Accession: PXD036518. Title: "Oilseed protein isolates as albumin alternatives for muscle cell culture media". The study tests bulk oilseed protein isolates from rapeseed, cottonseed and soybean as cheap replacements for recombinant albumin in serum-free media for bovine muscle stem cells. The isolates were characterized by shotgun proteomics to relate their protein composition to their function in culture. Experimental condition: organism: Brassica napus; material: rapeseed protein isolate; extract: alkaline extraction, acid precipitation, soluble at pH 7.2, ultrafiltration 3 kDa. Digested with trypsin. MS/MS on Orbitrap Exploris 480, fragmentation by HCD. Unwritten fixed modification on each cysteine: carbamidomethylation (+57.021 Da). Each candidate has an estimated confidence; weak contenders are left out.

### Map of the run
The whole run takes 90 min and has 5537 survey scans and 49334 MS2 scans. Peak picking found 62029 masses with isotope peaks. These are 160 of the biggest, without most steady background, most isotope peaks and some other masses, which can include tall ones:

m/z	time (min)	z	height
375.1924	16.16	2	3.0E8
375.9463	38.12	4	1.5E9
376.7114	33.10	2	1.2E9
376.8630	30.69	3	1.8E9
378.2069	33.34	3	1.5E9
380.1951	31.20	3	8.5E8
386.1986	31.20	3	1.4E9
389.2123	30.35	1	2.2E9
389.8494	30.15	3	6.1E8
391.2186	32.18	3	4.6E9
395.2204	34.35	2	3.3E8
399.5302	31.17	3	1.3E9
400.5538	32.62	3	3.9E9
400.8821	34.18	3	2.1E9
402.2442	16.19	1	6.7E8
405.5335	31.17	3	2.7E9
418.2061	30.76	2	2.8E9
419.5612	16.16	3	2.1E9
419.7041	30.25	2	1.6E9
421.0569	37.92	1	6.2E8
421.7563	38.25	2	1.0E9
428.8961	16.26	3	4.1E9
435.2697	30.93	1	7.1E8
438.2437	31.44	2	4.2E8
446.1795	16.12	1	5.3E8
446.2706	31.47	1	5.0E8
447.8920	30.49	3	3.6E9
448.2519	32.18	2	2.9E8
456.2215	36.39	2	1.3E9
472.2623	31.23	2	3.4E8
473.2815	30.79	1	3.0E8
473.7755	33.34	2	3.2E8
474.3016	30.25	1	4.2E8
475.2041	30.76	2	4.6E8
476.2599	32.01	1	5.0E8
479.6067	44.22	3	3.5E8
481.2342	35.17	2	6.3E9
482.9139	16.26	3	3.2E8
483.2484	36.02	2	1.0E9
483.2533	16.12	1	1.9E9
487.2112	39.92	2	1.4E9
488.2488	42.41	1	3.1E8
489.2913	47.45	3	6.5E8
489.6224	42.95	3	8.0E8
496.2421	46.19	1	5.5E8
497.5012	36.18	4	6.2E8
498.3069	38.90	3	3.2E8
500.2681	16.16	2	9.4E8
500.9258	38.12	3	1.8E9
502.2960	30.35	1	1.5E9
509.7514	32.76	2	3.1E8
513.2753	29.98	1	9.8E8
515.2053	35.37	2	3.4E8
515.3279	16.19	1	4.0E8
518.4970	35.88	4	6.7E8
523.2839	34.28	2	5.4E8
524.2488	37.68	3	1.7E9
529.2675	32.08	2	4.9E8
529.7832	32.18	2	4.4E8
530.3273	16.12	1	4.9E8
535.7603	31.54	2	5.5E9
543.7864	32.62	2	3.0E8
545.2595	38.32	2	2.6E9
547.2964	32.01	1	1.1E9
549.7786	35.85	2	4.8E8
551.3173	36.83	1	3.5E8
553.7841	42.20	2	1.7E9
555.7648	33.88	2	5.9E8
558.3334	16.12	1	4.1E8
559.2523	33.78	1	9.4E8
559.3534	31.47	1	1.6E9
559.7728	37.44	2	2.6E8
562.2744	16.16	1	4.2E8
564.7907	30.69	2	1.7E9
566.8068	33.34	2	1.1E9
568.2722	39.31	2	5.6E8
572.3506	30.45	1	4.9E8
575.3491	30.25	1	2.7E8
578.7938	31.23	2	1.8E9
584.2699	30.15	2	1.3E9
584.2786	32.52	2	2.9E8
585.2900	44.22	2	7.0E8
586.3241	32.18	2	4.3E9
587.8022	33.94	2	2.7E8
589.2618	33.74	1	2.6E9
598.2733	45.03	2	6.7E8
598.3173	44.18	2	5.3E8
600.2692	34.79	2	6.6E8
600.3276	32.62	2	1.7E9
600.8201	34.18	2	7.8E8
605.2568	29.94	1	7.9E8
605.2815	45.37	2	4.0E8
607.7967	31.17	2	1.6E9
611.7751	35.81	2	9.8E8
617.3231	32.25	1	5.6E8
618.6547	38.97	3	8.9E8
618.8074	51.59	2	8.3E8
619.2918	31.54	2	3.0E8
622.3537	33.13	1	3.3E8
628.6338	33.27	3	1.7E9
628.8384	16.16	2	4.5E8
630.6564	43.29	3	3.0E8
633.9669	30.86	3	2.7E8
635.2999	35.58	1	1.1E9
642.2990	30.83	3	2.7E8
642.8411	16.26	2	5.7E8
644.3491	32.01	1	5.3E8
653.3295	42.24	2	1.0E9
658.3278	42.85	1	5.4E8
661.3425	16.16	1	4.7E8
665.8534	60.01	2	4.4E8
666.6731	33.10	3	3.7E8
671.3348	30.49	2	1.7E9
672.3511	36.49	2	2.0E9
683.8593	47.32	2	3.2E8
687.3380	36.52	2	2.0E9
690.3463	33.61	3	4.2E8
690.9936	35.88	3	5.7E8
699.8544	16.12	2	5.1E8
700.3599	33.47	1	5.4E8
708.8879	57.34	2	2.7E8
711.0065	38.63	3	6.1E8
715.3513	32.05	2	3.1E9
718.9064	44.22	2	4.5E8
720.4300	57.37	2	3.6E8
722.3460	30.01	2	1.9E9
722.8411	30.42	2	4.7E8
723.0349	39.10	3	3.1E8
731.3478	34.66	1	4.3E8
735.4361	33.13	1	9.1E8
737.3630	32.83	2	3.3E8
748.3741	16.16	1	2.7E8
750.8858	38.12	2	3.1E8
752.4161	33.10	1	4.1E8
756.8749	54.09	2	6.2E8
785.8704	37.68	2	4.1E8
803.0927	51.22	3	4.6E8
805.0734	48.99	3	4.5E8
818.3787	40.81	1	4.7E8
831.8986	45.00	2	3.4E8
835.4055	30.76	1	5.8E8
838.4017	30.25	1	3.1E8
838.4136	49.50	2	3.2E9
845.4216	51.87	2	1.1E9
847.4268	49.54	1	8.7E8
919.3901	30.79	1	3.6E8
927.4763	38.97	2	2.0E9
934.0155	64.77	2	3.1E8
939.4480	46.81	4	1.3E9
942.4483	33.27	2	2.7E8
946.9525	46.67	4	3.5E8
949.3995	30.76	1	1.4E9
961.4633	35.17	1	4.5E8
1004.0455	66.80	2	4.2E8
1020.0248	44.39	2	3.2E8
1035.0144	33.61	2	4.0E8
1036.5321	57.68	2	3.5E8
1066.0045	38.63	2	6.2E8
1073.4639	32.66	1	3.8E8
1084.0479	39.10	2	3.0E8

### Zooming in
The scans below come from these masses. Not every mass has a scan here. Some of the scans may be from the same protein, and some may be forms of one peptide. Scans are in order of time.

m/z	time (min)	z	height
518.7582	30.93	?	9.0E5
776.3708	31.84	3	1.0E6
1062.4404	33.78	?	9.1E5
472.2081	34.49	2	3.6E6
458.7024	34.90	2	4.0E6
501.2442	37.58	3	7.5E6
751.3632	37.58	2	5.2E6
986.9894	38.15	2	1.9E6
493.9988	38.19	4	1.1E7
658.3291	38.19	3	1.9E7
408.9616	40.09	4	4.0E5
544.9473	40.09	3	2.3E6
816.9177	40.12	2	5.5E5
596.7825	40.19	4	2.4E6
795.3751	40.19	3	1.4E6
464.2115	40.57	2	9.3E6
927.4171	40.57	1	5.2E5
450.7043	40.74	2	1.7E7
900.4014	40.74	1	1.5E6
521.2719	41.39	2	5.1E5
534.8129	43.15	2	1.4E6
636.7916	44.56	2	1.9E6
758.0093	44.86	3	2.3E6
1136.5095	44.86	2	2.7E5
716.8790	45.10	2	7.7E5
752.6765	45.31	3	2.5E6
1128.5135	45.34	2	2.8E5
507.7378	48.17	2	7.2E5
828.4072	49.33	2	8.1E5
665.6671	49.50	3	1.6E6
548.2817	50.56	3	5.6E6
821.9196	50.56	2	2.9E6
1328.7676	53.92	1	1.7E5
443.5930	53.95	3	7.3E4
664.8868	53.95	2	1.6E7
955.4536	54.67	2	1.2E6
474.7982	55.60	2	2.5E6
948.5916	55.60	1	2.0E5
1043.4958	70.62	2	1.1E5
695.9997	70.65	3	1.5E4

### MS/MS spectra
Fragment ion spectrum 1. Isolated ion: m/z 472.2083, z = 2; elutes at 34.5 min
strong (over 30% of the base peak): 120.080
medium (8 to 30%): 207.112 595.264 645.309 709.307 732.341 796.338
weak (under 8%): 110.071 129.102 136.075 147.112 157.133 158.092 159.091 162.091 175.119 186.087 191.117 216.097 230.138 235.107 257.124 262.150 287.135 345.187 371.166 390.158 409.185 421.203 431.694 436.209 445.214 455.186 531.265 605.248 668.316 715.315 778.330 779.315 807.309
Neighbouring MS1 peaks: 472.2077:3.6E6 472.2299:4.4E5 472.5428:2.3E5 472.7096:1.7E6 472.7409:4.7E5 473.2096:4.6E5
First choice: FSNWM[+15.9949]SR 99%
From: a variant or close relative of hypothetical protein (DARMORV10_A09P17870.1, A0A816NWJ7)
Fragment annotation: 175.12 y(1), 262.15 y(2), 409.19 y(3), 595.26 y(4), 709.31 y(5), 796.34 y(6), 235.11 b(2), 158.09 y(1)-NH3, 345.19 y(3)-CH4SO, 531.27 y(4)-CH4SO, 645.31 y(5)-CH4SO, 732.34 y(6)-CH4SO, 778.33 y(6)-H2O, 779.32 y(6)-NH3, 390.16 y(6)-NH3++, 207.11 a(2), 120.08 imm F, 159.09 imm W

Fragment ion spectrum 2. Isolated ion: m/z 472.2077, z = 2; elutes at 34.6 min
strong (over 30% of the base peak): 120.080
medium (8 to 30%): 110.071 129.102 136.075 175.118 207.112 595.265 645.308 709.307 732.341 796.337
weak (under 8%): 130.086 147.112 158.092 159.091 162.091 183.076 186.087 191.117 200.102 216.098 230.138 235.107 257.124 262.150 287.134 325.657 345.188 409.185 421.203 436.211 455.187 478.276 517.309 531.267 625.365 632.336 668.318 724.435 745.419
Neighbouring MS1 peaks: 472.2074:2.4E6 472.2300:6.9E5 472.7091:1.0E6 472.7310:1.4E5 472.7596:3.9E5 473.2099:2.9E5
The same precursor as scan 1 and at about the same time. Shared peaks include that scan's b(2), y(1), y(2), y(3), y(4), y(5) and y(6).
First choice: FSNWM[+15.9949]SR 99%
From: a variant or close relative of hypothetical protein (DARMORV10_A09P17870.1, A0A816NWJ7)
Fragment annotation: 175.12 y(1), 262.15 y(2), 409.19 y(3), 595.27 y(4), 709.31 y(5), 796.34 y(6), 235.11 b(2), 158.09 y(1)-NH3, 345.19 y(3)-CH4SO, 531.27 y(4)-CH4SO, 645.31 y(5)-CH4SO, 732.34 y(6)-CH4SO, 207.11 a(2), 120.08 imm F, 159.09 imm W

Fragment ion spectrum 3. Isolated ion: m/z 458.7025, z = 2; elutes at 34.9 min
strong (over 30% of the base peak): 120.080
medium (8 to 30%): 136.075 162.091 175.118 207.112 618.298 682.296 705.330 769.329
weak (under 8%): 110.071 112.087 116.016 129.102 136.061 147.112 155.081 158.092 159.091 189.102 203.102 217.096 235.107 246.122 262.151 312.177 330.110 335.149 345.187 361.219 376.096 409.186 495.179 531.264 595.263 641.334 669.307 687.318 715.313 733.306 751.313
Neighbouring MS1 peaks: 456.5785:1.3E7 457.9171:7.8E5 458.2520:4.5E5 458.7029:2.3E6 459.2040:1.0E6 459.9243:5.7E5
First choice: FSSWM[+15.9949]SR 98%
From: hypothetical protein (DARMORV10_A09P17870.1, A0A816NWJ7)
Fragment annotation: 175.12 y(1), 262.15 y(2), 409.19 y(3), 595.26 y(4), 682.30 y(5), 769.33 y(6), 235.11 b(2), 158.09 y(1)-NH3, 345.19 y(3)-CH4SO, 531.26 y(4)-CH4SO, 618.30 y(5)-CH4SO, 705.33 y(6)-CH4SO, 751.31 y(6)-H2O, 217.10 b(2)-H2O, 207.11 a(2), 112.09 imm R-NH3, 120.08 imm F, 159.09 imm W

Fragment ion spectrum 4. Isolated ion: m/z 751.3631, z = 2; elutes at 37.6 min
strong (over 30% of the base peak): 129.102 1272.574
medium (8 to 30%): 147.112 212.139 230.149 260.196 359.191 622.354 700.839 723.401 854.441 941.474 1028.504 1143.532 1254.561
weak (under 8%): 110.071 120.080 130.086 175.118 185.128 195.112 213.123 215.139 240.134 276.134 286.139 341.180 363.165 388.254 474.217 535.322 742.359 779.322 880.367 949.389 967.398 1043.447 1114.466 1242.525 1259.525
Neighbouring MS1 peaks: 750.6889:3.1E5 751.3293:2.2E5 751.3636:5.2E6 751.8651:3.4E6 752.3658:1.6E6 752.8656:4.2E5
First choice: TKEDSSMTSFQIK 99%
From: a variant or close relative of hypothetical protein (DARMORV10_A09P17870.1, A0A816NWJ7)
Fragment annotation: 147.11 y(1), 260.20 y(2), 388.25 y(3), 535.32 y(4), 622.35 y(5), 723.40 y(6), 854.44 y(7), 941.47 y(8), 1028.50 y(9), 1143.53 y(10), 1272.57 y(11), 700.84 y(12)++, 230.15 b(2), 359.19 b(3), 474.22 b(4), 779.32 b(7), 880.37 b(8), 967.40 b(9), 1114.47 b(10), 1242.53 b(11), 129.10 y(1)-H2O, 130.09 y(1)-NH3, 1254.56 y(11)-H2O, 212.14 b(2)-H2O, 213.12 b(2)-NH3, 341.18 b(3)-H2O, 949.39 b(9)-H2O, 742.36 precursor-H2O++, 276.13 int(FQ), 363.17 int(SFQ), 120.08 imm F

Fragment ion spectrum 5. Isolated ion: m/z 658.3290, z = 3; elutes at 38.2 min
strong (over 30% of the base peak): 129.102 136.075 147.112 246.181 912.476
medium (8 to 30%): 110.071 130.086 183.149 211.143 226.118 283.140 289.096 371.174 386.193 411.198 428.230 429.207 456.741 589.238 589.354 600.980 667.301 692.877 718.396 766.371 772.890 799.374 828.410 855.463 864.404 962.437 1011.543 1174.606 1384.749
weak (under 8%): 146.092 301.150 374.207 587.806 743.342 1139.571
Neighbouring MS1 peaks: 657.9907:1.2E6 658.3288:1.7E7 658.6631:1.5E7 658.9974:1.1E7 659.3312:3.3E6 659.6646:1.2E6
First choice: GDKQCPLYVGHETLEVK 99%
From: hypothetical protein (DARMORV10_A09P17870.1, A0A816NWJ7)
Fragment annotation: 147.11 y(1), 246.18 y(2), 589.35 y(5), 718.40 y(6), 855.46 y(7), 428.23 y(7)++, 912.48 y(8), 456.74 y(8)++, 1011.54 y(9), 1174.61 y(10), 587.81 y(10)++, 1384.75 y(12), 692.88 y(12)++, 772.89 y(13)++, 600.98 y(15)+++, 301.15 b(3), 429.21 b(4), 589.24 b(5), 799.37 b(7), 962.44 b(8), 743.34 b(13)++, 864.40 b(15)++, 129.10 y(1)-H2O, 130.09 y(1)-NH3, 828.41 y(14)-NH3++, 283.14 b(3)-H2O, 411.20 b(4)-H2O, 183.15 int(PL-CO), 211.14 int(PL), 289.10 int(QC), 371.17 int(CPL), 374.21 int(PLY), 110.07 imm H, 136.08 imm Y

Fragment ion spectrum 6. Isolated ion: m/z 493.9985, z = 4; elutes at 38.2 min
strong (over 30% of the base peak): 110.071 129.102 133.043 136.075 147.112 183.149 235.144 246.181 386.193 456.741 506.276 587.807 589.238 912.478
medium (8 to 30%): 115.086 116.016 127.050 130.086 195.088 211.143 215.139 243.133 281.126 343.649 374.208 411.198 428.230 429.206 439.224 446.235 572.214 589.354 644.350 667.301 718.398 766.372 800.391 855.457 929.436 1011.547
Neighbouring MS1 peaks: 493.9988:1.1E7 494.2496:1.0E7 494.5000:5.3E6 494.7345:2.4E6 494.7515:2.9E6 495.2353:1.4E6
Same neutral mass as scan 5, in a different charge state and at about the same time. Shared peaks include scan 5's y(5), y(6), y(7), y(7)++, y(8), y(8)++, y(9) and y(10)++.
First choice: GDKQCPLYVGHETLEVK 99%
From: hypothetical protein (DARMORV10_A09P17870.1, A0A816NWJ7)
Fragment annotation: 147.11 y(1), 246.18 y(2), 589.35 y(5), 718.40 y(6), 855.46 y(7), 428.23 y(7)++, 912.48 y(8), 456.74 y(8)++, 1011.55 y(9), 506.28 y(9)++, 587.81 y(10)++, 644.35 y(11)++, 429.21 b(4), 589.24 b(5), 343.65 b(6)++, 129.10 y(1)-H2O, 130.09 y(1)-NH3, 411.20 b(4)-H2O, 572.21 b(5)-NH3, 183.15 int(PL-CO), 195.09 int(GH), 211.14 int(PL), 215.14 int(TL), 243.13 int(LE), 374.21 int(PLY), 110.07 imm H, 133.04 imm C(cam), 136.08 imm Y

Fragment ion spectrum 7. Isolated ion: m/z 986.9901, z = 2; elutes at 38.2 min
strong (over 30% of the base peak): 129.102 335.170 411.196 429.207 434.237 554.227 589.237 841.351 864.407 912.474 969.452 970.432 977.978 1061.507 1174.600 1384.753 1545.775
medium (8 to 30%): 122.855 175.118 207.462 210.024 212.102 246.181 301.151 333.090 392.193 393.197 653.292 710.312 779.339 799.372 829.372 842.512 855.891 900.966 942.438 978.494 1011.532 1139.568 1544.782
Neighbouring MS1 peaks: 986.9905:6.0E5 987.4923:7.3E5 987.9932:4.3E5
The same neutral mass as scan 5, at another charge and at about the same time. The peaks in common include that scan's b(5), b(7), b(15)++, y(2), y(8), y(9), y(10) and y(12).
First choice: GDKQCPLYVGHETLEVK 99%
From: hypothetical protein (DARMORV10_A09P17870.1, A0A816NWJ7)
Fragment annotation: 246.18 y(2), 912.47 y(8), 1011.53 y(9), 1174.60 y(10), 1384.75 y(12), 1544.78 y(13), 900.97 y(15)++, 301.15 b(3), 429.21 b(4), 589.24 b(5), 799.37 b(7), 1061.51 b(9), 864.41 b(15)++, 129.10 y(1)-H2O, 411.20 b(4)-H2O, 855.89 b(15)-NH3++, 977.98 precursor-H2O++, 978.49 precursor-NH3++, 1545.78 y(13) isotope

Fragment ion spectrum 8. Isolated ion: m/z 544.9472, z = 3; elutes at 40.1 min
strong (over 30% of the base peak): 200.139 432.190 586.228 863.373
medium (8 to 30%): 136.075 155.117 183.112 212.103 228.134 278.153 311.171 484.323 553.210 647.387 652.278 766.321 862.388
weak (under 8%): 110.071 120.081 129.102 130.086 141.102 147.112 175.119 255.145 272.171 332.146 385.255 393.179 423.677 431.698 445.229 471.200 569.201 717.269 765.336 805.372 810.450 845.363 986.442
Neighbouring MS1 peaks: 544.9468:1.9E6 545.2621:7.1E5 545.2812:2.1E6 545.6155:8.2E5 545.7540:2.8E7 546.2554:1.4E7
First choice: GHHIFSGSYYVIPR 99%
From: hypothetical protein (DARMORV10_A09P17870.1, A0A816NWJ7)
Fragment annotation: 175.12 y(1), 272.17 y(2), 385.26 y(3), 484.32 y(4), 647.39 y(5), 810.45 y(6), 332.15 b(3), 445.23 b(4), 986.44 b(9), 255.15 y(2)-NH3, 805.37 b(8)-H2O, 110.07 imm H, 120.08 imm F, 136.08 imm Y

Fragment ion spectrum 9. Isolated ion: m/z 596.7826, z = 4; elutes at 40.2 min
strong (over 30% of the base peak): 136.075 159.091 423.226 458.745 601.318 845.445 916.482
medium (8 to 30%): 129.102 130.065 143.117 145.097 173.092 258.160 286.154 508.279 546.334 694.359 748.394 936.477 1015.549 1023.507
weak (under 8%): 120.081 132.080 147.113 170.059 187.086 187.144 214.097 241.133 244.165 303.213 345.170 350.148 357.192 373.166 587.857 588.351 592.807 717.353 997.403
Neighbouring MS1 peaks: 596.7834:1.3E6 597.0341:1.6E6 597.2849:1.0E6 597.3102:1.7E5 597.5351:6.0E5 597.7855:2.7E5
First choice: ATTCAQSNYWWVAPSDKDRK 99%
From: a variant or close relative of hypothetical protein (DARMORV10_A09P17870.1, A0A816NWJ7)
Fragment annotation: 147.11 y(1), 303.21 y(2), 546.33 y(4), 748.39 y(6), 845.45 y(7), 423.23 y(7)++, 916.48 y(8), 458.75 y(8)++, 1015.55 y(9), 508.28 y(9)++, 601.32 y(10)++, 694.36 y(11)++, 173.09 b(2), 997.40 b(9), 129.10 y(1)-H2O, 592.81 y(10)-NH3++, 145.10 a(2), 258.16 int(WV-CO), 286.15 int(WV), 345.17 int(WW-CO), 350.15 int(YW), 357.19 int(WVA), 373.17 int(WW), 136.08 imm Y, 159.09 imm W

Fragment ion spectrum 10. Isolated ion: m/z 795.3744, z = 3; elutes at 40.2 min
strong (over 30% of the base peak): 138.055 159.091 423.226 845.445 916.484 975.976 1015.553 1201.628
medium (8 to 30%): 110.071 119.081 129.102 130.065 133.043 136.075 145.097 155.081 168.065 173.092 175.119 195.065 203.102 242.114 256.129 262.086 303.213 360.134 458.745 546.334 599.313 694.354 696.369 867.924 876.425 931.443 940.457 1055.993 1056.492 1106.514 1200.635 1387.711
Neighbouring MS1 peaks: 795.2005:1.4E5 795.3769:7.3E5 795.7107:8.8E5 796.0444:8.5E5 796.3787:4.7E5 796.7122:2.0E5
Same neutral mass as scan 9, at another charge and at about the same time. Recurring here: scan 9's y(2), y(4), y(7), y(7)++, y(8), y(8)++, y(9) and y(11)++.
First choice: ATTCAQSNYWWVAPSDKDRK 99%
From: a variant or close relative of hypothetical protein (DARMORV10_A09P17870.1, A0A816NWJ7)
Fragment annotation: 303.21 y(2), 546.33 y(4), 845.45 y(7), 423.23 y(7)++, 916.48 y(8), 458.75 y(8)++, 1015.55 y(9), 1201.63 y(10), 1387.71 y(11), 694.35 y(11)++, 876.43 y(14)++, 940.46 y(15)++, 975.98 y(16)++, 1055.99 y(17)++, 1106.51 y(18)++, 173.09 b(2), 129.10 y(1)-H2O, 931.44 y(15)-H2O++, 155.08 b(2)-H2O, 256.13 b(3)-H2O, 145.10 a(2), 203.10 int(TT), 262.09 int(TC), 360.13 int(CAQ), 133.04 imm C(cam), 136.08 imm Y, 159.09 imm W

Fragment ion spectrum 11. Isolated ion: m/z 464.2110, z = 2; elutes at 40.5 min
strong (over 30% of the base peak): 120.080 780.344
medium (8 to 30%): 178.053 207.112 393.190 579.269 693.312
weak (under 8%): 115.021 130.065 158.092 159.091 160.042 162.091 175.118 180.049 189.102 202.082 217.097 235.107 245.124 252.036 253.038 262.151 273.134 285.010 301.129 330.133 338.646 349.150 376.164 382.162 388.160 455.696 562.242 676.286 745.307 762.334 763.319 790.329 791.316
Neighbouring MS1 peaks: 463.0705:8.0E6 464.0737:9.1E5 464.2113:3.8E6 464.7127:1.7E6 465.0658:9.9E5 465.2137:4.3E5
Compared with scan 2, the neutral mass is about 15.99 Da lighter. The peaks in common include scan 2's b(2), y(1) and y(2). Shifted by that mass: that scan's y(3) to 393.19, y(4) to 579.27, y(5) to 693.31, y(6) to 780.34.
First choice: FSNWMSR 99%
From: a variant or close relative of hypothetical protein (DARMORV10_A09P17870.1, A0A816NWJ7)
Fragment annotation: 175.12 y(1), 262.15 y(2), 393.19 y(3), 579.27 y(4), 693.31 y(5), 780.34 y(6), 235.11 b(2), 349.15 b(3), 158.09 y(1)-NH3, 245.12 y(2)-NH3, 376.16 y(3)-NH3, 562.24 y(4)-NH3, 676.29 y(5)-NH3, 338.65 y(5)-NH3++, 762.33 y(6)-H2O, 763.32 y(6)-NH3, 382.16 y(6)-NH3++, 217.10 b(2)-H2O, 207.11 a(2), 455.70 precursor-NH3++, 202.08 int(SN), 273.13 int(NW-CO), 301.13 int(NW), 388.16 int(SNW), 120.08 imm F, 159.09 imm W

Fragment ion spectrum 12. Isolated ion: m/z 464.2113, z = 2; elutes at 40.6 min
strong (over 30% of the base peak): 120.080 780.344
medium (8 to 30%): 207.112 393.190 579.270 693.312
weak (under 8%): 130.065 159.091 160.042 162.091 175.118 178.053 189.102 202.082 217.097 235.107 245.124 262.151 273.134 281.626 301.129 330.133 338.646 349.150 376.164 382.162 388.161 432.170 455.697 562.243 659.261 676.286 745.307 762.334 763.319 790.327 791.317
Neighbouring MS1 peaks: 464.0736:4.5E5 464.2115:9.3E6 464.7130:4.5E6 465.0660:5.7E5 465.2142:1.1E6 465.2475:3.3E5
The same precursor as scan 11 and at about the same time. The peaks in common include that scan's b(2), b(3), y(1), y(2), y(3), y(4), y(5) and y(6).
First choice: FSNWMSR 99%
From: a variant or close relative of hypothetical protein (DARMORV10_A09P17870.1, A0A816NWJ7)
Fragment annotation: 175.12 y(1), 262.15 y(2), 393.19 y(3), 579.27 y(4), 693.31 y(5), 780.34 y(6), 235.11 b(2), 349.15 b(3), 245.12 y(2)-NH3, 376.16 y(3)-NH3, 562.24 y(4)-NH3, 281.63 y(4)-NH3++, 676.29 y(5)-NH3, 338.65 y(5)-NH3++, 762.33 y(6)-H2O, 763.32 y(6)-NH3, 382.16 y(6)-NH3++, 217.10 b(2)-H2O, 207.11 a(2), 455.70 precursor-NH3++, 202.08 int(SN), 273.13 int(NW-CO), 301.13 int(NW), 388.16 int(SNW), 432.17 int(NWM), 120.08 imm F, 159.09 imm W

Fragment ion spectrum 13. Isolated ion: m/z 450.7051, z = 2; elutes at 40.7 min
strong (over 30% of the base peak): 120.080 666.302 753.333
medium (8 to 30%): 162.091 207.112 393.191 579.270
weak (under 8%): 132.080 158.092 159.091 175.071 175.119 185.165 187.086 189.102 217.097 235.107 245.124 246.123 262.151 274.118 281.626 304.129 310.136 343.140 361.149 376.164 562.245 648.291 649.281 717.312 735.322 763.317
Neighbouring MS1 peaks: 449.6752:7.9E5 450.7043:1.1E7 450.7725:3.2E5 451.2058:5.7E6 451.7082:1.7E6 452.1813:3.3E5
Relative to scan 3, the neutral mass is about 15.99 Da lighter. Recurring here: that scan's b(2), y(1) and y(2). Moved by the same mass: that scan's y(3) to 393.19, y(4) to 579.27, y(5) to 666.30, y(6) to 753.33.
First choice: FSSWMSR 98%
From: hypothetical protein (DARMORV10_A09P17870.1, A0A816NWJ7)
Fragment annotation: 175.12 y(1), 262.15 y(2), 393.19 y(3), 579.27 y(4), 666.30 y(5), 753.33 y(6), 235.11 b(2), 158.09 y(1)-NH3, 245.12 y(2)-NH3, 376.16 y(3)-NH3, 562.25 y(4)-NH3, 281.63 y(4)-NH3++, 648.29 y(5)-H2O, 649.28 y(5)-NH3, 735.32 y(6)-H2O, 217.10 b(2)-H2O, 304.13 b(3)-H2O, 207.11 a(2), 175.07 int(SS), 246.12 int(SW-CO), 274.12 int(SW), 343.14 int(SSW-H2O), 361.15 int(SSW), 120.08 imm F, 159.09 imm W

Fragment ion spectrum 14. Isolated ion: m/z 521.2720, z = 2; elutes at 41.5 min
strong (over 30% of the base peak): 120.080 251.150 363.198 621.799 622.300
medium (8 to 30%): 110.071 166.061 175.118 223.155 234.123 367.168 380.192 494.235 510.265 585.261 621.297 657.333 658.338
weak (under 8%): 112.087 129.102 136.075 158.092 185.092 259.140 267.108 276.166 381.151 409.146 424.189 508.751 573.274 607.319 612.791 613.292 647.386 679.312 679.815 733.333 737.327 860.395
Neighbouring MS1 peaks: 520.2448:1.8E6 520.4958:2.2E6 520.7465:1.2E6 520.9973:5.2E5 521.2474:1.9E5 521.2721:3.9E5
First choice: SGSYYVIPR 50% or anything else 50%
From: hypothetical protein (DARMORV10_A09P17870.1, A0A816NWJ7), if the peptide is right
Fragment annotation: 175.12 y(1), 647.39 y(5), 158.09 y(1)-NH3, 112.09 imm R-NH3, 136.08 imm Y

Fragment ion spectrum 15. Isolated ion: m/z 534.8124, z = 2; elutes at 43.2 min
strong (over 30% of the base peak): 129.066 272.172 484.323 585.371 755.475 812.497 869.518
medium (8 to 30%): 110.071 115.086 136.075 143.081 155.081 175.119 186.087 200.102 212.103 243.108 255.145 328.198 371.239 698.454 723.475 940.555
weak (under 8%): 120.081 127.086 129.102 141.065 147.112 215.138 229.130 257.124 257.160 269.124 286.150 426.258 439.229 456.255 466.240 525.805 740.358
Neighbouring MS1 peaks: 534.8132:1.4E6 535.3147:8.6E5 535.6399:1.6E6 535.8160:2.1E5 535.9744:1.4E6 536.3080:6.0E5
First choice: GAAGGGLTLVPR 99%
From: hypothetical protein (DARMORV10_A09P17870.1, A0A816NWJ7)
Fragment annotation: 175.12 y(1), 272.17 y(2), 371.24 y(3), 484.32 y(4), 585.37 y(5), 698.45 y(6), 755.48 y(7), 812.50 y(8), 869.52 y(9), 940.56 y(10), 129.07 b(2), 200.10 b(3), 257.12 b(4), 255.15 y(2)-NH3, 426.26 y(9)-H2O++, 466.24 b(7)-H2O, 229.13 a(4), 525.81 precursor-H2O++, 115.09 int(AA-CO), 143.08 int(AA), 186.09 int(AGG), 215.14 int(LT), 243.11 int(AGGG)

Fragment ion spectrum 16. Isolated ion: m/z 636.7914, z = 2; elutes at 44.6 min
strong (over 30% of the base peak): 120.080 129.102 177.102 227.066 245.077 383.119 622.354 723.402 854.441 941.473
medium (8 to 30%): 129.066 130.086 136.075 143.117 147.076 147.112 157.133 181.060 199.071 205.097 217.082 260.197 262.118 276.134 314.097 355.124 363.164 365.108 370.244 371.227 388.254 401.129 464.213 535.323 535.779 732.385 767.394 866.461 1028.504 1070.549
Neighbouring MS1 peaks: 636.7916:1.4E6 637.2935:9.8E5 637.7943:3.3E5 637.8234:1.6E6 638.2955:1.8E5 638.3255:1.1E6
Against scan 4, this peptide measures about 229.14 Da lighter. The peaks in common include that scan's y(2), y(3), y(4), y(5), y(6), y(7), y(8) and y(9). Shifted by that mass: that scan's b(4) to 245.08 (b(2) here).
First choice: EDSSMTSFQIK 99%
From: a variant or close relative of hypothetical protein (DARMORV10_A09P17870.1, A0A816NWJ7)
Fragment annotation: 147.11 y(1), 260.20 y(2), 388.25 y(3), 535.32 y(4), 622.35 y(5), 723.40 y(6), 854.44 y(7), 941.47 y(8), 1028.50 y(9), 245.08 b(2), 129.10 y(1)-H2O, 130.09 y(1)-NH3, 370.24 y(3)-H2O, 371.23 y(3)-NH3, 227.07 b(2)-H2O, 314.10 b(3)-H2O, 401.13 b(4)-H2O, 217.08 a(2), 276.13 int(FQ), 363.16 int(SFQ), 464.21 int(TSFQ), 120.08 imm F

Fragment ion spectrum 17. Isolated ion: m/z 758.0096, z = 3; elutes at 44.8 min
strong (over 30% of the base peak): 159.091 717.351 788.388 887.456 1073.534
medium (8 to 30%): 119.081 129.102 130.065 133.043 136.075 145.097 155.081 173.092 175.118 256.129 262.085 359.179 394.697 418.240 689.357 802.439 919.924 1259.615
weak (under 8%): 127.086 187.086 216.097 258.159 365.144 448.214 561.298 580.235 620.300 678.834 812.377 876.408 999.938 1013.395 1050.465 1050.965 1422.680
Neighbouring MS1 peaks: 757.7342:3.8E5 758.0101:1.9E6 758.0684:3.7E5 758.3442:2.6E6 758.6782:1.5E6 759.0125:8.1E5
First choice: ATTCSQSNYWWVAPSDKDR 99%
From: hypothetical protein (DARMORV10_A09P17870.1, A0A816NWJ7)
Fragment annotation: 175.12 y(1), 418.24 y(3), 620.30 y(5), 717.35 y(6), 359.18 y(6)++, 788.39 y(7), 394.70 y(7)++, 887.46 y(8), 1073.53 y(9), 1259.62 y(10), 1422.68 y(11), 812.38 y(13)++, 876.41 y(14)++, 919.92 y(15)++, 999.94 y(16)++, 1050.47 y(17)++, 173.09 b(2), 1013.40 b(9), 155.08 b(2)-H2O, 256.13 b(3)-H2O, 145.10 a(2), 216.10 int(SQ), 262.09 int(TC), 365.14 int(SNY), 133.04 imm C(cam), 136.08 imm Y, 159.09 imm W, 1050.97 y(17)++ isotope
Looks chimeric with: KEEVKVEVEDGNILQISGER/3 at m/z 757.73, with 448.21 y(4), 561.30 y(5), 689.36 y(6), 802.44 y(7)

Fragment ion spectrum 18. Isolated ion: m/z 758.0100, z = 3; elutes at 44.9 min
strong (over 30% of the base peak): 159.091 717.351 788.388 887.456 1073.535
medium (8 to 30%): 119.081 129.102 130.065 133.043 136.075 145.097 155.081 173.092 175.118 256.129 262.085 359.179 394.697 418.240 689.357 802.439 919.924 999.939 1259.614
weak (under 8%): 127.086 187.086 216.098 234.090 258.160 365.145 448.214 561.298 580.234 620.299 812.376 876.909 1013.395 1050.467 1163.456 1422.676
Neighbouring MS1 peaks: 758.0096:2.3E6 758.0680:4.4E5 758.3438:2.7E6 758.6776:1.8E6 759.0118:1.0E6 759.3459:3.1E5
The same precursor as scan 17 and at about the same time. Recurring here: scan 17's y(8), y(9), y(10), y(11), y(13)++, y(15)++, y(16)++ and y(17)++.
First choice: ATTCSQSNYWWVAPSDKDR 99%
From: hypothetical protein (DARMORV10_A09P17870.1, A0A816NWJ7)
Fragment annotation: 175.12 y(1), 418.24 y(3), 620.30 y(5), 717.35 y(6), 359.18 y(6)++, 788.39 y(7), 394.70 y(7)++, 887.46 y(8), 1073.54 y(9), 1259.61 y(10), 1422.68 y(11), 812.38 y(13)++, 919.92 y(15)++, 999.94 y(16)++, 1050.47 y(17)++, 173.09 b(2), 1013.40 b(9), 155.08 b(2)-H2O, 256.13 b(3)-H2O, 145.10 a(2), 216.10 int(SQ), 234.09 int(TC-CO), 262.09 int(TC), 365.15 int(SNY), 133.04 imm C(cam), 136.08 imm Y, 159.09 imm W
Looks chimeric with: KEEVKVEVEDGNILQISGER/3 at m/z 757.73, with 448.21 y(4), 561.30 y(5), 689.36 y(6), 802.44 y(7)

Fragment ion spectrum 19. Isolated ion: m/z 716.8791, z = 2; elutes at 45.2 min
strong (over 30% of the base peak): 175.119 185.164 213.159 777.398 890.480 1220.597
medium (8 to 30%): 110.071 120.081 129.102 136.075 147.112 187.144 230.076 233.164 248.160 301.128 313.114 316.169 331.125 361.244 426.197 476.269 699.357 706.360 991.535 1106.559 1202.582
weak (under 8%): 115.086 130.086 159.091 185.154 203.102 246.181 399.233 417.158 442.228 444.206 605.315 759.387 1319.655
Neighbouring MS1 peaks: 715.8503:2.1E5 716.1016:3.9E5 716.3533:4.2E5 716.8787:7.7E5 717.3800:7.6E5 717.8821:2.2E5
First choice: LVNDTLATEDLTK 99%
From: 3'(2'),5'-bisphosphate nucleotidase (HID58_054963, A0ABQ8AJ42)
Fragment annotation: 147.11 y(1), 248.16 y(2), 361.24 y(3), 476.27 y(4), 605.32 y(5), 706.36 y(6), 777.40 y(7), 890.48 y(8), 991.54 y(9), 1106.56 y(10), 1220.60 y(11), 1319.66 y(12), 213.16 b(2), 442.23 b(4), 129.10 y(1)-H2O, 130.09 y(1)-NH3, 759.39 y(7)-H2O, 1202.58 y(11)-H2O, 185.16 a(2), 230.08 int(ND), 313.11 int(NDT-H2O), 331.13 int(NDT), 417.16 int(ATED), 444.21 int(NDTL)

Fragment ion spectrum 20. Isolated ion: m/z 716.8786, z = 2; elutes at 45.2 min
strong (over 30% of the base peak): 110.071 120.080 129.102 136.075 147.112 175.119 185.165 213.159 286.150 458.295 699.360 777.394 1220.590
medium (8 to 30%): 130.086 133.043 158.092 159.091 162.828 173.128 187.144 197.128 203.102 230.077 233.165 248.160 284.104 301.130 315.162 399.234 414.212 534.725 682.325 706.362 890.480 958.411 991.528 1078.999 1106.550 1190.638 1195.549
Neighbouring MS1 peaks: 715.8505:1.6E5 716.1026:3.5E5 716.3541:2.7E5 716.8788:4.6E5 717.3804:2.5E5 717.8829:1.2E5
Same precursor as scan 19 and at about the same time. Recurring here: that scan's y(1), y(2), y(6), y(7), y(8), y(9), y(10) and y(11).
First choice: LVNDTLATEDLTK 99%
From: 3'(2'),5'-bisphosphate nucleotidase (HID58_054963, A0ABQ8AJ42)
Fragment annotation: 147.11 y(1), 248.16 y(2), 706.36 y(6), 777.39 y(7), 890.48 y(8), 991.53 y(9), 1106.55 y(10), 1220.59 y(11), 213.16 b(2), 129.10 y(1)-H2O, 130.09 y(1)-NH3, 185.17 a(2)

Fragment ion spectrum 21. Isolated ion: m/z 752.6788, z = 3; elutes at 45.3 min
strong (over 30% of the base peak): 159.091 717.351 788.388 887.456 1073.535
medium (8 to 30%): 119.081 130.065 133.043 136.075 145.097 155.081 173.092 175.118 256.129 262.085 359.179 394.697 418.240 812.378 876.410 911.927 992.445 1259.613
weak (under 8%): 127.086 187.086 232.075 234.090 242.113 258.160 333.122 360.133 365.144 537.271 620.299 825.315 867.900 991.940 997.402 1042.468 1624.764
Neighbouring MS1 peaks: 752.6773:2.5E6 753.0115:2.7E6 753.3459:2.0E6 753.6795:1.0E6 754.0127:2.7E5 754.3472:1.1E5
Relative to scan 9, this peptide measures about 128.09 Da lighter. Recurring here: that scan's b(2) and b(9). Moved by the same mass, divided by the ion's charge: that scan's y(4) to 418.24 (y(3) here), y(6) to 620.30 (y(5) here), y(7) to 717.35 (y(6) here), y(7)++ to 359.18 (y(6)++ here), y(8) to 788.39 (y(7) here).
First choice: ATTCAQSNYWWVAPSDKDR 99%
From: a variant or close relative of hypothetical protein (DARMORV10_A09P17870.1, A0A816NWJ7)
Fragment annotation: 175.12 y(1), 418.24 y(3), 620.30 y(5), 717.35 y(6), 359.18 y(6)++, 788.39 y(7), 394.70 y(7)++, 887.46 y(8), 1073.54 y(9), 537.27 y(9)++, 1259.61 y(10), 812.38 y(13)++, 876.41 y(14)++, 911.93 y(15)++, 991.94 y(16)++, 1042.47 y(17)++, 173.09 b(2), 997.40 b(9), 867.90 y(14)-NH3++, 155.08 b(2)-H2O, 256.13 b(3)-H2O, 145.10 a(2), 232.08 int(CA), 234.09 int(TC-CO), 262.09 int(TC), 333.12 int(TCA), 360.13 int(CAQ), 365.14 int(SNY), 133.04 imm C(cam), 136.08 imm Y, 159.09 imm W, 992.45 y(16)++ isotope

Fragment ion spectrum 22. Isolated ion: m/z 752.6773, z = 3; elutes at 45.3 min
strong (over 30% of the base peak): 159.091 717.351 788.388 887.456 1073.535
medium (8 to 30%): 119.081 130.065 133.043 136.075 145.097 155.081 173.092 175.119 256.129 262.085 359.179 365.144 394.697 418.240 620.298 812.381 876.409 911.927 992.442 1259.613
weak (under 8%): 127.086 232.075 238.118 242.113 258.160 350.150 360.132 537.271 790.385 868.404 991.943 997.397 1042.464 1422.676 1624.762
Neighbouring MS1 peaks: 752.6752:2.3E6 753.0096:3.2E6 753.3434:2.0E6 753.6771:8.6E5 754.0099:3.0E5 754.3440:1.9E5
Same precursor as scan 21 and at about the same time. Shared peaks include that scan's y(9), y(9)++, y(10), y(13)++, y(14)++, y(15)++, y(16)++ and y(17)++.
First choice: ATTCAQSNYWWVAPSDKDR 99%
From: a variant or close relative of hypothetical protein (DARMORV10_A09P17870.1, A0A816NWJ7)
Fragment annotation: 175.12 y(1), 418.24 y(3), 620.30 y(5), 717.35 y(6), 359.18 y(6)++, 788.39 y(7), 394.70 y(7)++, 887.46 y(8), 1073.54 y(9), 537.27 y(9)++, 1259.61 y(10), 1422.68 y(11), 812.38 y(13)++, 876.41 y(14)++, 911.93 y(15)++, 991.94 y(16)++, 1042.46 y(17)++, 173.09 b(2), 997.40 b(9), 155.08 b(2)-H2O, 256.13 b(3)-H2O, 145.10 a(2), 232.08 int(CA), 262.09 int(TC), 350.15 int(YW), 360.13 int(CAQ), 365.14 int(SNY), 133.04 imm C(cam), 136.08 imm Y, 159.09 imm W, 992.44 y(16)++ isotope

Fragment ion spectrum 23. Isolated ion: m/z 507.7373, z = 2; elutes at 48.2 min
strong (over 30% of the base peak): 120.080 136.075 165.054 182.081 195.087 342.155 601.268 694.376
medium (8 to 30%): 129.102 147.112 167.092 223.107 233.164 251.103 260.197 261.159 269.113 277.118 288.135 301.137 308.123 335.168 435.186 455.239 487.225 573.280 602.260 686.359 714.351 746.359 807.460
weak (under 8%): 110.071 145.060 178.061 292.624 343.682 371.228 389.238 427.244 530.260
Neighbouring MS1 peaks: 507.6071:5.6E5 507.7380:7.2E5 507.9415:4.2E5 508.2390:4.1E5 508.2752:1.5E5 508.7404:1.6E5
First choice: GHFIFSGSY 99%
From: a variant or close relative of hypothetical protein (DARMORV10_A09P17870.1, A0A816NWJ7)
Fragment annotation: 182.08 y(1), 269.11 y(2), 195.09 b(2), 342.16 b(3), 455.24 b(4), 746.36 b(7), 251.10 y(2)-H2O, 308.12 y(3)-H2O, 167.09 a(2), 427.24 a(4), 145.06 int(SG), 233.16 int(FI-CO), 261.16 int(FI), 110.07 imm H, 120.08 imm F, 136.08 imm Y

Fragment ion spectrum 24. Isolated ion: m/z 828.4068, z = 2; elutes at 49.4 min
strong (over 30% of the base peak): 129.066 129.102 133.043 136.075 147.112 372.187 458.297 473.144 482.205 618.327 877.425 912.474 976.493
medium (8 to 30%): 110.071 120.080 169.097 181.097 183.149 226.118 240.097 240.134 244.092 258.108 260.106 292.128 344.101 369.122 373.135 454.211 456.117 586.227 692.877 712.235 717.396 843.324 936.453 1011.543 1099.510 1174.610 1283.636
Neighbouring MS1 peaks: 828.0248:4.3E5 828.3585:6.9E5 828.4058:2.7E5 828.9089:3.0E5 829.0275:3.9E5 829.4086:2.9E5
Compared with scan 6, the neutral mass is about 317.17 Da lighter. Recurring here: scan 6's y(1), y(8) and y(9).
First choice: [-17.0265]-QCPLYVGHETLEVK 90%
From: hypothetical protein (DARMORV10_A09P17870.1, A0A816NWJ7)
Fragment annotation: 147.11 y(1), 912.47 y(8), 1011.54 y(9), 1174.61 y(10), 692.88 y(12)++, 369.12 b(3), 482.21 b(4), 129.10 y(1)-H2O, 454.21 a(4), 110.07 imm H, 133.04 imm C(cam), 136.08 imm Y

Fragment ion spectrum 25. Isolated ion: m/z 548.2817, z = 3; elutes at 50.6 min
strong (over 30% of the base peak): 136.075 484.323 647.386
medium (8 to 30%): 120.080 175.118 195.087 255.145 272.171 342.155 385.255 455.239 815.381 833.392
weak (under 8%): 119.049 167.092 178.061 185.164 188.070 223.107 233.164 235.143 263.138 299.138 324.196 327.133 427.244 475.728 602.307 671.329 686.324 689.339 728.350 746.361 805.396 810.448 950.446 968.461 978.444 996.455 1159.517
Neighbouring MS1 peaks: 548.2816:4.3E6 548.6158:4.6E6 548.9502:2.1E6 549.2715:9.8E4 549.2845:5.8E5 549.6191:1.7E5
Relative to scan 23, this peptide measures about 628.36 Da heavier. Shared peaks include scan 23's b(2), b(3), b(4) and b(7). Shifted by that mass: scan 23's y(1) to 810.45 (y(6) here).
First choice: GHFIFSGSYYVIPR 99%
From: a variant or close relative of hypothetical protein (DARMORV10_A09P17870.1, A0A816NWJ7)
Fragment annotation: 175.12 y(1), 272.17 y(2), 385.26 y(3), 484.32 y(4), 647.39 y(5), 324.20 y(5)++, 810.45 y(6), 195.09 b(2), 342.16 b(3), 455.24 b(4), 602.31 b(5), 689.34 b(6), 746.36 b(7), 833.39 b(8), 996.46 b(9), 1159.52 b(10), 255.15 y(2)-NH3, 671.33 b(6)-H2O, 728.35 b(7)-H2O, 815.38 b(8)-H2O, 978.44 b(9)-H2O, 167.09 a(2), 427.24 a(4), 805.40 a(8), 968.46 a(9), 235.14 int(YV-CO), 263.14 int(YV), 299.14 int(YY-CO), 327.13 int(YY), 120.08 imm F, 136.08 imm Y

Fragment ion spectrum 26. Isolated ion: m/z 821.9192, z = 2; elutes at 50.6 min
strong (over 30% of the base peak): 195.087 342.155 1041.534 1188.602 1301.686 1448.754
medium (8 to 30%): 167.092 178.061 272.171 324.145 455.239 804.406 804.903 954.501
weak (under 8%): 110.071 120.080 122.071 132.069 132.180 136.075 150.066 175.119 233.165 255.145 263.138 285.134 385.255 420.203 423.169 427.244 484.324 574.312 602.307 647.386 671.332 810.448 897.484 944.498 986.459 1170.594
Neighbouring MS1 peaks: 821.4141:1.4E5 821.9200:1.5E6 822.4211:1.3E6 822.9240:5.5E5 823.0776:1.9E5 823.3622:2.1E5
The same neutral mass as scan 25, in a different charge state and at about the same time. Shared peaks include that scan's b(4), b(5), y(1), y(2), y(3), y(4), y(5) and y(6).
First choice: GHFIFSGSYYVIPR 99%
From: a variant or close relative of hypothetical protein (DARMORV10_A09P17870.1, A0A816NWJ7)
Fragment annotation: 175.12 y(1), 272.17 y(2), 385.26 y(3), 484.32 y(4), 647.39 y(5), 810.45 y(6), 897.48 y(7), 954.50 y(8), 1041.53 y(9), 1188.60 y(10), 1301.69 y(11), 1448.75 y(12), 195.09 b(2), 342.16 b(3), 455.24 b(4), 602.31 b(5), 255.15 y(2)-NH3, 1170.59 y(10)-H2O, 324.15 b(3)-H2O, 671.33 b(6)-H2O, 167.09 a(2), 427.24 a(4), 574.31 a(5), 263.14 int(YV), 285.13 int(HF), 110.07 imm H, 120.08 imm F, 136.08 imm Y

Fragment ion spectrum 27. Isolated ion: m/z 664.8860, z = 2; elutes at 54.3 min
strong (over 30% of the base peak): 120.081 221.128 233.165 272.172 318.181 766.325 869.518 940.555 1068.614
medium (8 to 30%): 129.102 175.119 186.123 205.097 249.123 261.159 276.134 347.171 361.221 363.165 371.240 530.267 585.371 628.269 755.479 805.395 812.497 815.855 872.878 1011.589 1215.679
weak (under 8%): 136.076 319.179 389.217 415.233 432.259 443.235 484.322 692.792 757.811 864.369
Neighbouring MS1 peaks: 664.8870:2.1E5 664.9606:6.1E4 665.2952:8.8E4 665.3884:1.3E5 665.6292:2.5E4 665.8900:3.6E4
Relative to scan 15, this peptide measures about 260.15 Da heavier. Recurring here: that scan's y(2), y(3), y(4), y(5), y(7), y(8), y(9) and y(10). Moved by the same mass: scan 15's b(2) to 389.22 (b(4) here).
First choice: IFGAAGGGLTLVPR 99%
From: hypothetical protein (DARMORV10_A09P17870.1, A0A816NWJ7)
Fragment annotation: 175.12 y(1), 272.17 y(2), 371.24 y(3), 484.32 y(4), 585.37 y(5), 755.48 y(7), 812.50 y(8), 869.52 y(9), 940.56 y(10), 1011.59 y(11), 1068.61 y(12), 1215.68 y(13), 261.16 b(2), 318.18 b(3), 389.22 b(4), 233.17 a(2), 361.22 a(4), 205.10 int(FG), 276.13 int(FGA), 347.17 int(FGAA), 120.08 imm F

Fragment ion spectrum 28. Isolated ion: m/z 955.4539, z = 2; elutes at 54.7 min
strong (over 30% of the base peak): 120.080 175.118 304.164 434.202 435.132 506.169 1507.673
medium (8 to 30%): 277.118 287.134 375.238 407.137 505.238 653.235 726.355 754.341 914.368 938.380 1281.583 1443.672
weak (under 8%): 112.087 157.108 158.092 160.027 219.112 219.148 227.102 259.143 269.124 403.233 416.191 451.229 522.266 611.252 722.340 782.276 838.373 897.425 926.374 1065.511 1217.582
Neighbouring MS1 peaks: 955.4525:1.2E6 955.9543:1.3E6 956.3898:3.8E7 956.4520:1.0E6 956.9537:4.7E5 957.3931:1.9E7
First choice: VGFVPESENLNIMM[+15.9949]DAK 55% or VGFVPESENLNIM[+15.9949]MDAK 35%
Same sequence; the site is what is uncertain.
From: hypothetical protein (DARMORV10_A09P17870.1, A0A816NWJ7)
Fragment annotation (top candidate): 611.25 y(5), 838.37 y(7), 1065.51 y(9), 1281.58 y(11), 1507.67 y(13), 754.34 y(13)++, 304.16 b(3), 403.23 b(4), 1217.58 y(11)-CH4SO, 1443.67 y(13)-CH4SO, 722.34 y(13)-CH4SO++, 375.24 a(4), 120.08 imm F

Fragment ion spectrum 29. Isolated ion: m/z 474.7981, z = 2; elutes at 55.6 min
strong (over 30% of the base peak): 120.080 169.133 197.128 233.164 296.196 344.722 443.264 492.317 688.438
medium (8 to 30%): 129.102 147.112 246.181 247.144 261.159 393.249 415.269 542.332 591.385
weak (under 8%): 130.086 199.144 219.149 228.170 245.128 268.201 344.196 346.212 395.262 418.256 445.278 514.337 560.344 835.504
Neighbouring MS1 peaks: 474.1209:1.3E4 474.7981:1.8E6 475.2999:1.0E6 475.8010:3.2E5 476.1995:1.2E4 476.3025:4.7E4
First choice: LFPVVFVK 99%
From: a variant or close relative of hypothetical protein (DARMORV10_A09P17870.1, A0A816NWJ7)
Fragment annotation: 147.11 y(1), 246.18 y(2), 393.25 y(3), 492.32 y(4), 591.39 y(5), 296.20 y(5)++, 688.44 y(6), 344.72 y(6)++, 835.50 y(7), 418.26 y(7)++, 261.16 b(2), 129.10 y(1)-H2O, 130.09 y(1)-NH3, 228.17 y(2)-H2O, 233.16 a(2), 169.13 int(PV-CO), 197.13 int(PV), 199.14 int(VV), 219.15 int(VF-CO), 245.13 int(FP), 247.14 int(VF), 344.20 int(FPV), 346.21 int(VVF), 443.26 int(FPVV), 445.28 int(VVFV), 542.33 int(PVVFV), 120.08 imm F

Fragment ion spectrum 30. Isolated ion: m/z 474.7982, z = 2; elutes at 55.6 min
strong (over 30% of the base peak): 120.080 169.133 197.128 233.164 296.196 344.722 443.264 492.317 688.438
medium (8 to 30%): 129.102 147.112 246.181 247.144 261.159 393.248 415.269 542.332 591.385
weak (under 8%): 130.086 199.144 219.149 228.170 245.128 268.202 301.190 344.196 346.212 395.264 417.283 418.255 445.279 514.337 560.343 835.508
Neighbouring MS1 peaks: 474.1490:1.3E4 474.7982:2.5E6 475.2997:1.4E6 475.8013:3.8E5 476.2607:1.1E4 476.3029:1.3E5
Same precursor as scan 29 and at about the same time. Shared peaks include scan 29's y(3), y(4), y(5), y(5)++, y(6), y(6)++, y(7) and y(7)++.
First choice: LFPVVFVK 99%
From: a variant or close relative of hypothetical protein (DARMORV10_A09P17870.1, A0A816NWJ7)
Fragment annotation: 147.11 y(1), 246.18 y(2), 393.25 y(3), 492.32 y(4), 591.39 y(5), 296.20 y(5)++, 688.44 y(6), 344.72 y(6)++, 835.51 y(7), 418.26 y(7)++, 261.16 b(2), 129.10 y(1)-H2O, 130.09 y(1)-NH3, 228.17 y(2)-H2O, 233.16 a(2), 169.13 int(PV-CO), 197.13 int(PV), 199.14 int(VV), 219.15 int(VF-CO), 245.13 int(FP), 247.14 int(VF), 344.20 int(FPV), 346.21 int(VVF), 443.26 int(FPVV), 445.28 int(VVFV), 542.33 int(PVVFV), 120.08 imm F

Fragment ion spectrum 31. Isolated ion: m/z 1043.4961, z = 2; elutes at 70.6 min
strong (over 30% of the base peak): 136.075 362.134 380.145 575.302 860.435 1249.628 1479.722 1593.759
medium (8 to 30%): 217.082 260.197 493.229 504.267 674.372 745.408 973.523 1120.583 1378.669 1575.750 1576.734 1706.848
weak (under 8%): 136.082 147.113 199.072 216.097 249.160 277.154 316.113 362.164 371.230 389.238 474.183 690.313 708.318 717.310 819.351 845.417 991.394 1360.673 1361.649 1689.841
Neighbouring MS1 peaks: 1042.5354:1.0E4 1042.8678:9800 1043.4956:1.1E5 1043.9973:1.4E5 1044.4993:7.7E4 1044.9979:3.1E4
First choice: DTYLNTEEFIDAVADELK 99%
From: Isocitrate dehydrogenase [NADP] (BnaA07g25510D, A0A078F345)
Fragment annotation: 147.11 y(1), 260.20 y(2), 389.24 y(3), 504.27 y(4), 575.30 y(5), 674.37 y(6), 745.41 y(7), 860.44 y(8), 973.52 y(9), 1120.58 y(10), 1249.63 y(11), 1378.67 y(12), 1479.72 y(13), 1593.76 y(14), 1706.85 y(15), 217.08 b(2), 380.15 b(3), 493.23 b(4), 708.32 b(6), 371.23 y(3)-H2O, 1360.67 y(12)-H2O, 1361.65 y(12)-NH3, 1575.75 y(14)-H2O, 1576.73 y(14)-NH3, 845.42 y(15)-NH3++, 199.07 b(2)-H2O, 362.13 b(3)-H2O, 690.31 b(6)-H2O, 819.35 b(7)-H2O, 216.10 int(NT), 249.16 int(YL-CO), 277.15 int(YL), 316.11 int(ADE), 474.18 int(NTEE), 136.08 imm Y

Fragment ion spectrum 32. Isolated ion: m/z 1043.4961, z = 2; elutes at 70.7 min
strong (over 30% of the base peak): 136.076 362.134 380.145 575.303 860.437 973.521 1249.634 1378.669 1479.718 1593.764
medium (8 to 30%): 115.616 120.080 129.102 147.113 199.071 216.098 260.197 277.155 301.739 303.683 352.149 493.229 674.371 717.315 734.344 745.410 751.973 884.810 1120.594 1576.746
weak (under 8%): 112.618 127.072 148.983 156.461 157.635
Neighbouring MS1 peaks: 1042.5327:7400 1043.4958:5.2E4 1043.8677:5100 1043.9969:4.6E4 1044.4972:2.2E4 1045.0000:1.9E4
Same precursor as scan 31 and at about the same time. The peaks in common include scan 31's y(7), y(8), y(9), y(10), y(11), y(12), y(13) and y(14).
First choice: DTYLNTEEFIDAVADELK 99%
From: Isocitrate dehydrogenase [NADP] (BnaA07g25510D, A0A078F345)
Fragment annotation: 147.11 y(1), 260.20 y(2), 575.30 y(5), 674.37 y(6), 745.41 y(7), 860.44 y(8), 973.52 y(9), 1120.59 y(10), 1249.63 y(11), 1378.67 y(12), 1479.72 y(13), 1593.76 y(14), 380.15 b(3), 493.23 b(4), 129.10 y(1)-H2O, 1576.75 y(14)-NH3, 199.07 b(2)-H2O, 362.13 b(3)-H2O, 352.15 a(3), 216.10 int(NT), 277.16 int(YL), 120.08 imm F, 136.08 imm Y

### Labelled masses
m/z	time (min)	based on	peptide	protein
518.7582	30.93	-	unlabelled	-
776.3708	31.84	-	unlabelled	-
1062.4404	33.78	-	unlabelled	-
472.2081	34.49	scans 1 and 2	FSNWM[+15.9949]SR	a variant or close relative of hypothetical protein (A0A816NWJ7)
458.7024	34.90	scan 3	FSSWM[+15.9949]SR	hypothetical protein (A0A816NWJ7)
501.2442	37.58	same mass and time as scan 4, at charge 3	TKEDSSMTSFQIK	a variant or close relative of hypothetical protein (A0A816NWJ7)
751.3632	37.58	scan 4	TKEDSSMTSFQIK	a variant or close relative of hypothetical protein (A0A816NWJ7)
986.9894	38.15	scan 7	GDKQCPLYVGHETLEVK	hypothetical protein (A0A816NWJ7)
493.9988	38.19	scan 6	GDKQCPLYVGHETLEVK	hypothetical protein (A0A816NWJ7)
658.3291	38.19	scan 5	GDKQCPLYVGHETLEVK	hypothetical protein (A0A816NWJ7)
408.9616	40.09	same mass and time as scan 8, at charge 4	GHHIFSGSYYVIPR	hypothetical protein (A0A816NWJ7)
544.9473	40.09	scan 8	GHHIFSGSYYVIPR	hypothetical protein (A0A816NWJ7)
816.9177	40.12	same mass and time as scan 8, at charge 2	GHHIFSGSYYVIPR	hypothetical protein (A0A816NWJ7)
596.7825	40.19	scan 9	ATTCAQSNYWWVAPSDKDRK	a variant or close relative of hypothetical protein (A0A816NWJ7)
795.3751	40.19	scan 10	ATTCAQSNYWWVAPSDKDRK	a variant or close relative of hypothetical protein (A0A816NWJ7)
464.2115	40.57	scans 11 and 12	FSNWMSR	a variant or close relative of hypothetical protein (A0A816NWJ7)
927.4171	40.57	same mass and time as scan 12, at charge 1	FSNWMSR	a variant or close relative of hypothetical protein (A0A816NWJ7)
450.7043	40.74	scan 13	FSSWMSR	hypothetical protein (A0A816NWJ7)
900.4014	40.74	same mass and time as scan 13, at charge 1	FSSWMSR	hypothetical protein (A0A816NWJ7)
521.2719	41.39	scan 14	SGSYYVIPR (uncertain)	hypothetical protein (A0A816NWJ7), if the peptide is right
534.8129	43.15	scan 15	GAAGGGLTLVPR	hypothetical protein (A0A816NWJ7)
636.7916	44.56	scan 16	EDSSMTSFQIK	a variant or close relative of hypothetical protein (A0A816NWJ7)
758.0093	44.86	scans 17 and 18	ATTCSQSNYWWVAPSDKDR	hypothetical protein (A0A816NWJ7)
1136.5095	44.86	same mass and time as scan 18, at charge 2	ATTCSQSNYWWVAPSDKDR	hypothetical protein (A0A816NWJ7)
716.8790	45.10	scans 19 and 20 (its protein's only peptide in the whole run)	LVNDTLATEDLTK	3'(2'),5'-bisphosphate nucleotidase (A0ABQ8AJ42) (rests on one peptide)
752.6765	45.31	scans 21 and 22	ATTCAQSNYWWVAPSDKDR	a variant or close relative of hypothetical protein (A0A816NWJ7)
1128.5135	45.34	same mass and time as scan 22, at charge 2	ATTCAQSNYWWVAPSDKDR	a variant or close relative of hypothetical protein (A0A816NWJ7)
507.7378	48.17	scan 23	GHFIFSGSY	a variant or close relative of hypothetical protein (A0A816NWJ7)
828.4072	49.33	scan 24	[-17.0265]-QCPLYVGHETLEVK	hypothetical protein (A0A816NWJ7)
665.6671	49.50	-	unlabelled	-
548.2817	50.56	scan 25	GHFIFSGSYYVIPR	a variant or close relative of hypothetical protein (A0A816NWJ7)
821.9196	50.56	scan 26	GHFIFSGSYYVIPR	a variant or close relative of hypothetical protein (A0A816NWJ7)
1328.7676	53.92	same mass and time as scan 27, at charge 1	IFGAAGGGLTLVPR	hypothetical protein (A0A816NWJ7)
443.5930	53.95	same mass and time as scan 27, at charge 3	IFGAAGGGLTLVPR	hypothetical protein (A0A816NWJ7)
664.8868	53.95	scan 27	IFGAAGGGLTLVPR	hypothetical protein (A0A816NWJ7)
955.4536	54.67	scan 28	VGFVPESENLNIMM[+15.9949]DAK (site uncertain)	hypothetical protein (A0A816NWJ7)
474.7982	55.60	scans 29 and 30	LFPVVFVK	a variant or close relative of hypothetical protein (A0A816NWJ7)
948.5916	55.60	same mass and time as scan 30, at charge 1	LFPVVFVK	a variant or close relative of hypothetical protein (A0A816NWJ7)
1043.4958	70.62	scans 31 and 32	DTYLNTEEFIDAVADELK	Isocitrate dehydrogenase [NADP] (A0A078F345)
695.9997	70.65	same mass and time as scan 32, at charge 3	DTYLNTEEFIDAVADELK	Isocitrate dehydrogenase [NADP] (A0A078F345)

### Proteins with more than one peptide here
- Scans 1, 2, 3, 4, 5, 6, 7, 8, 9, 10, 11, 12, 13, 15, 16, 17, 18, 21, 22, 23, 24, 25, 26, 27, 28, 29 and 30: 16 peptides of hypothetical protein (DARMORV10_A09P17870.1, A0A816NWJ7) or of its close relatives. Scan 14 may belong here too.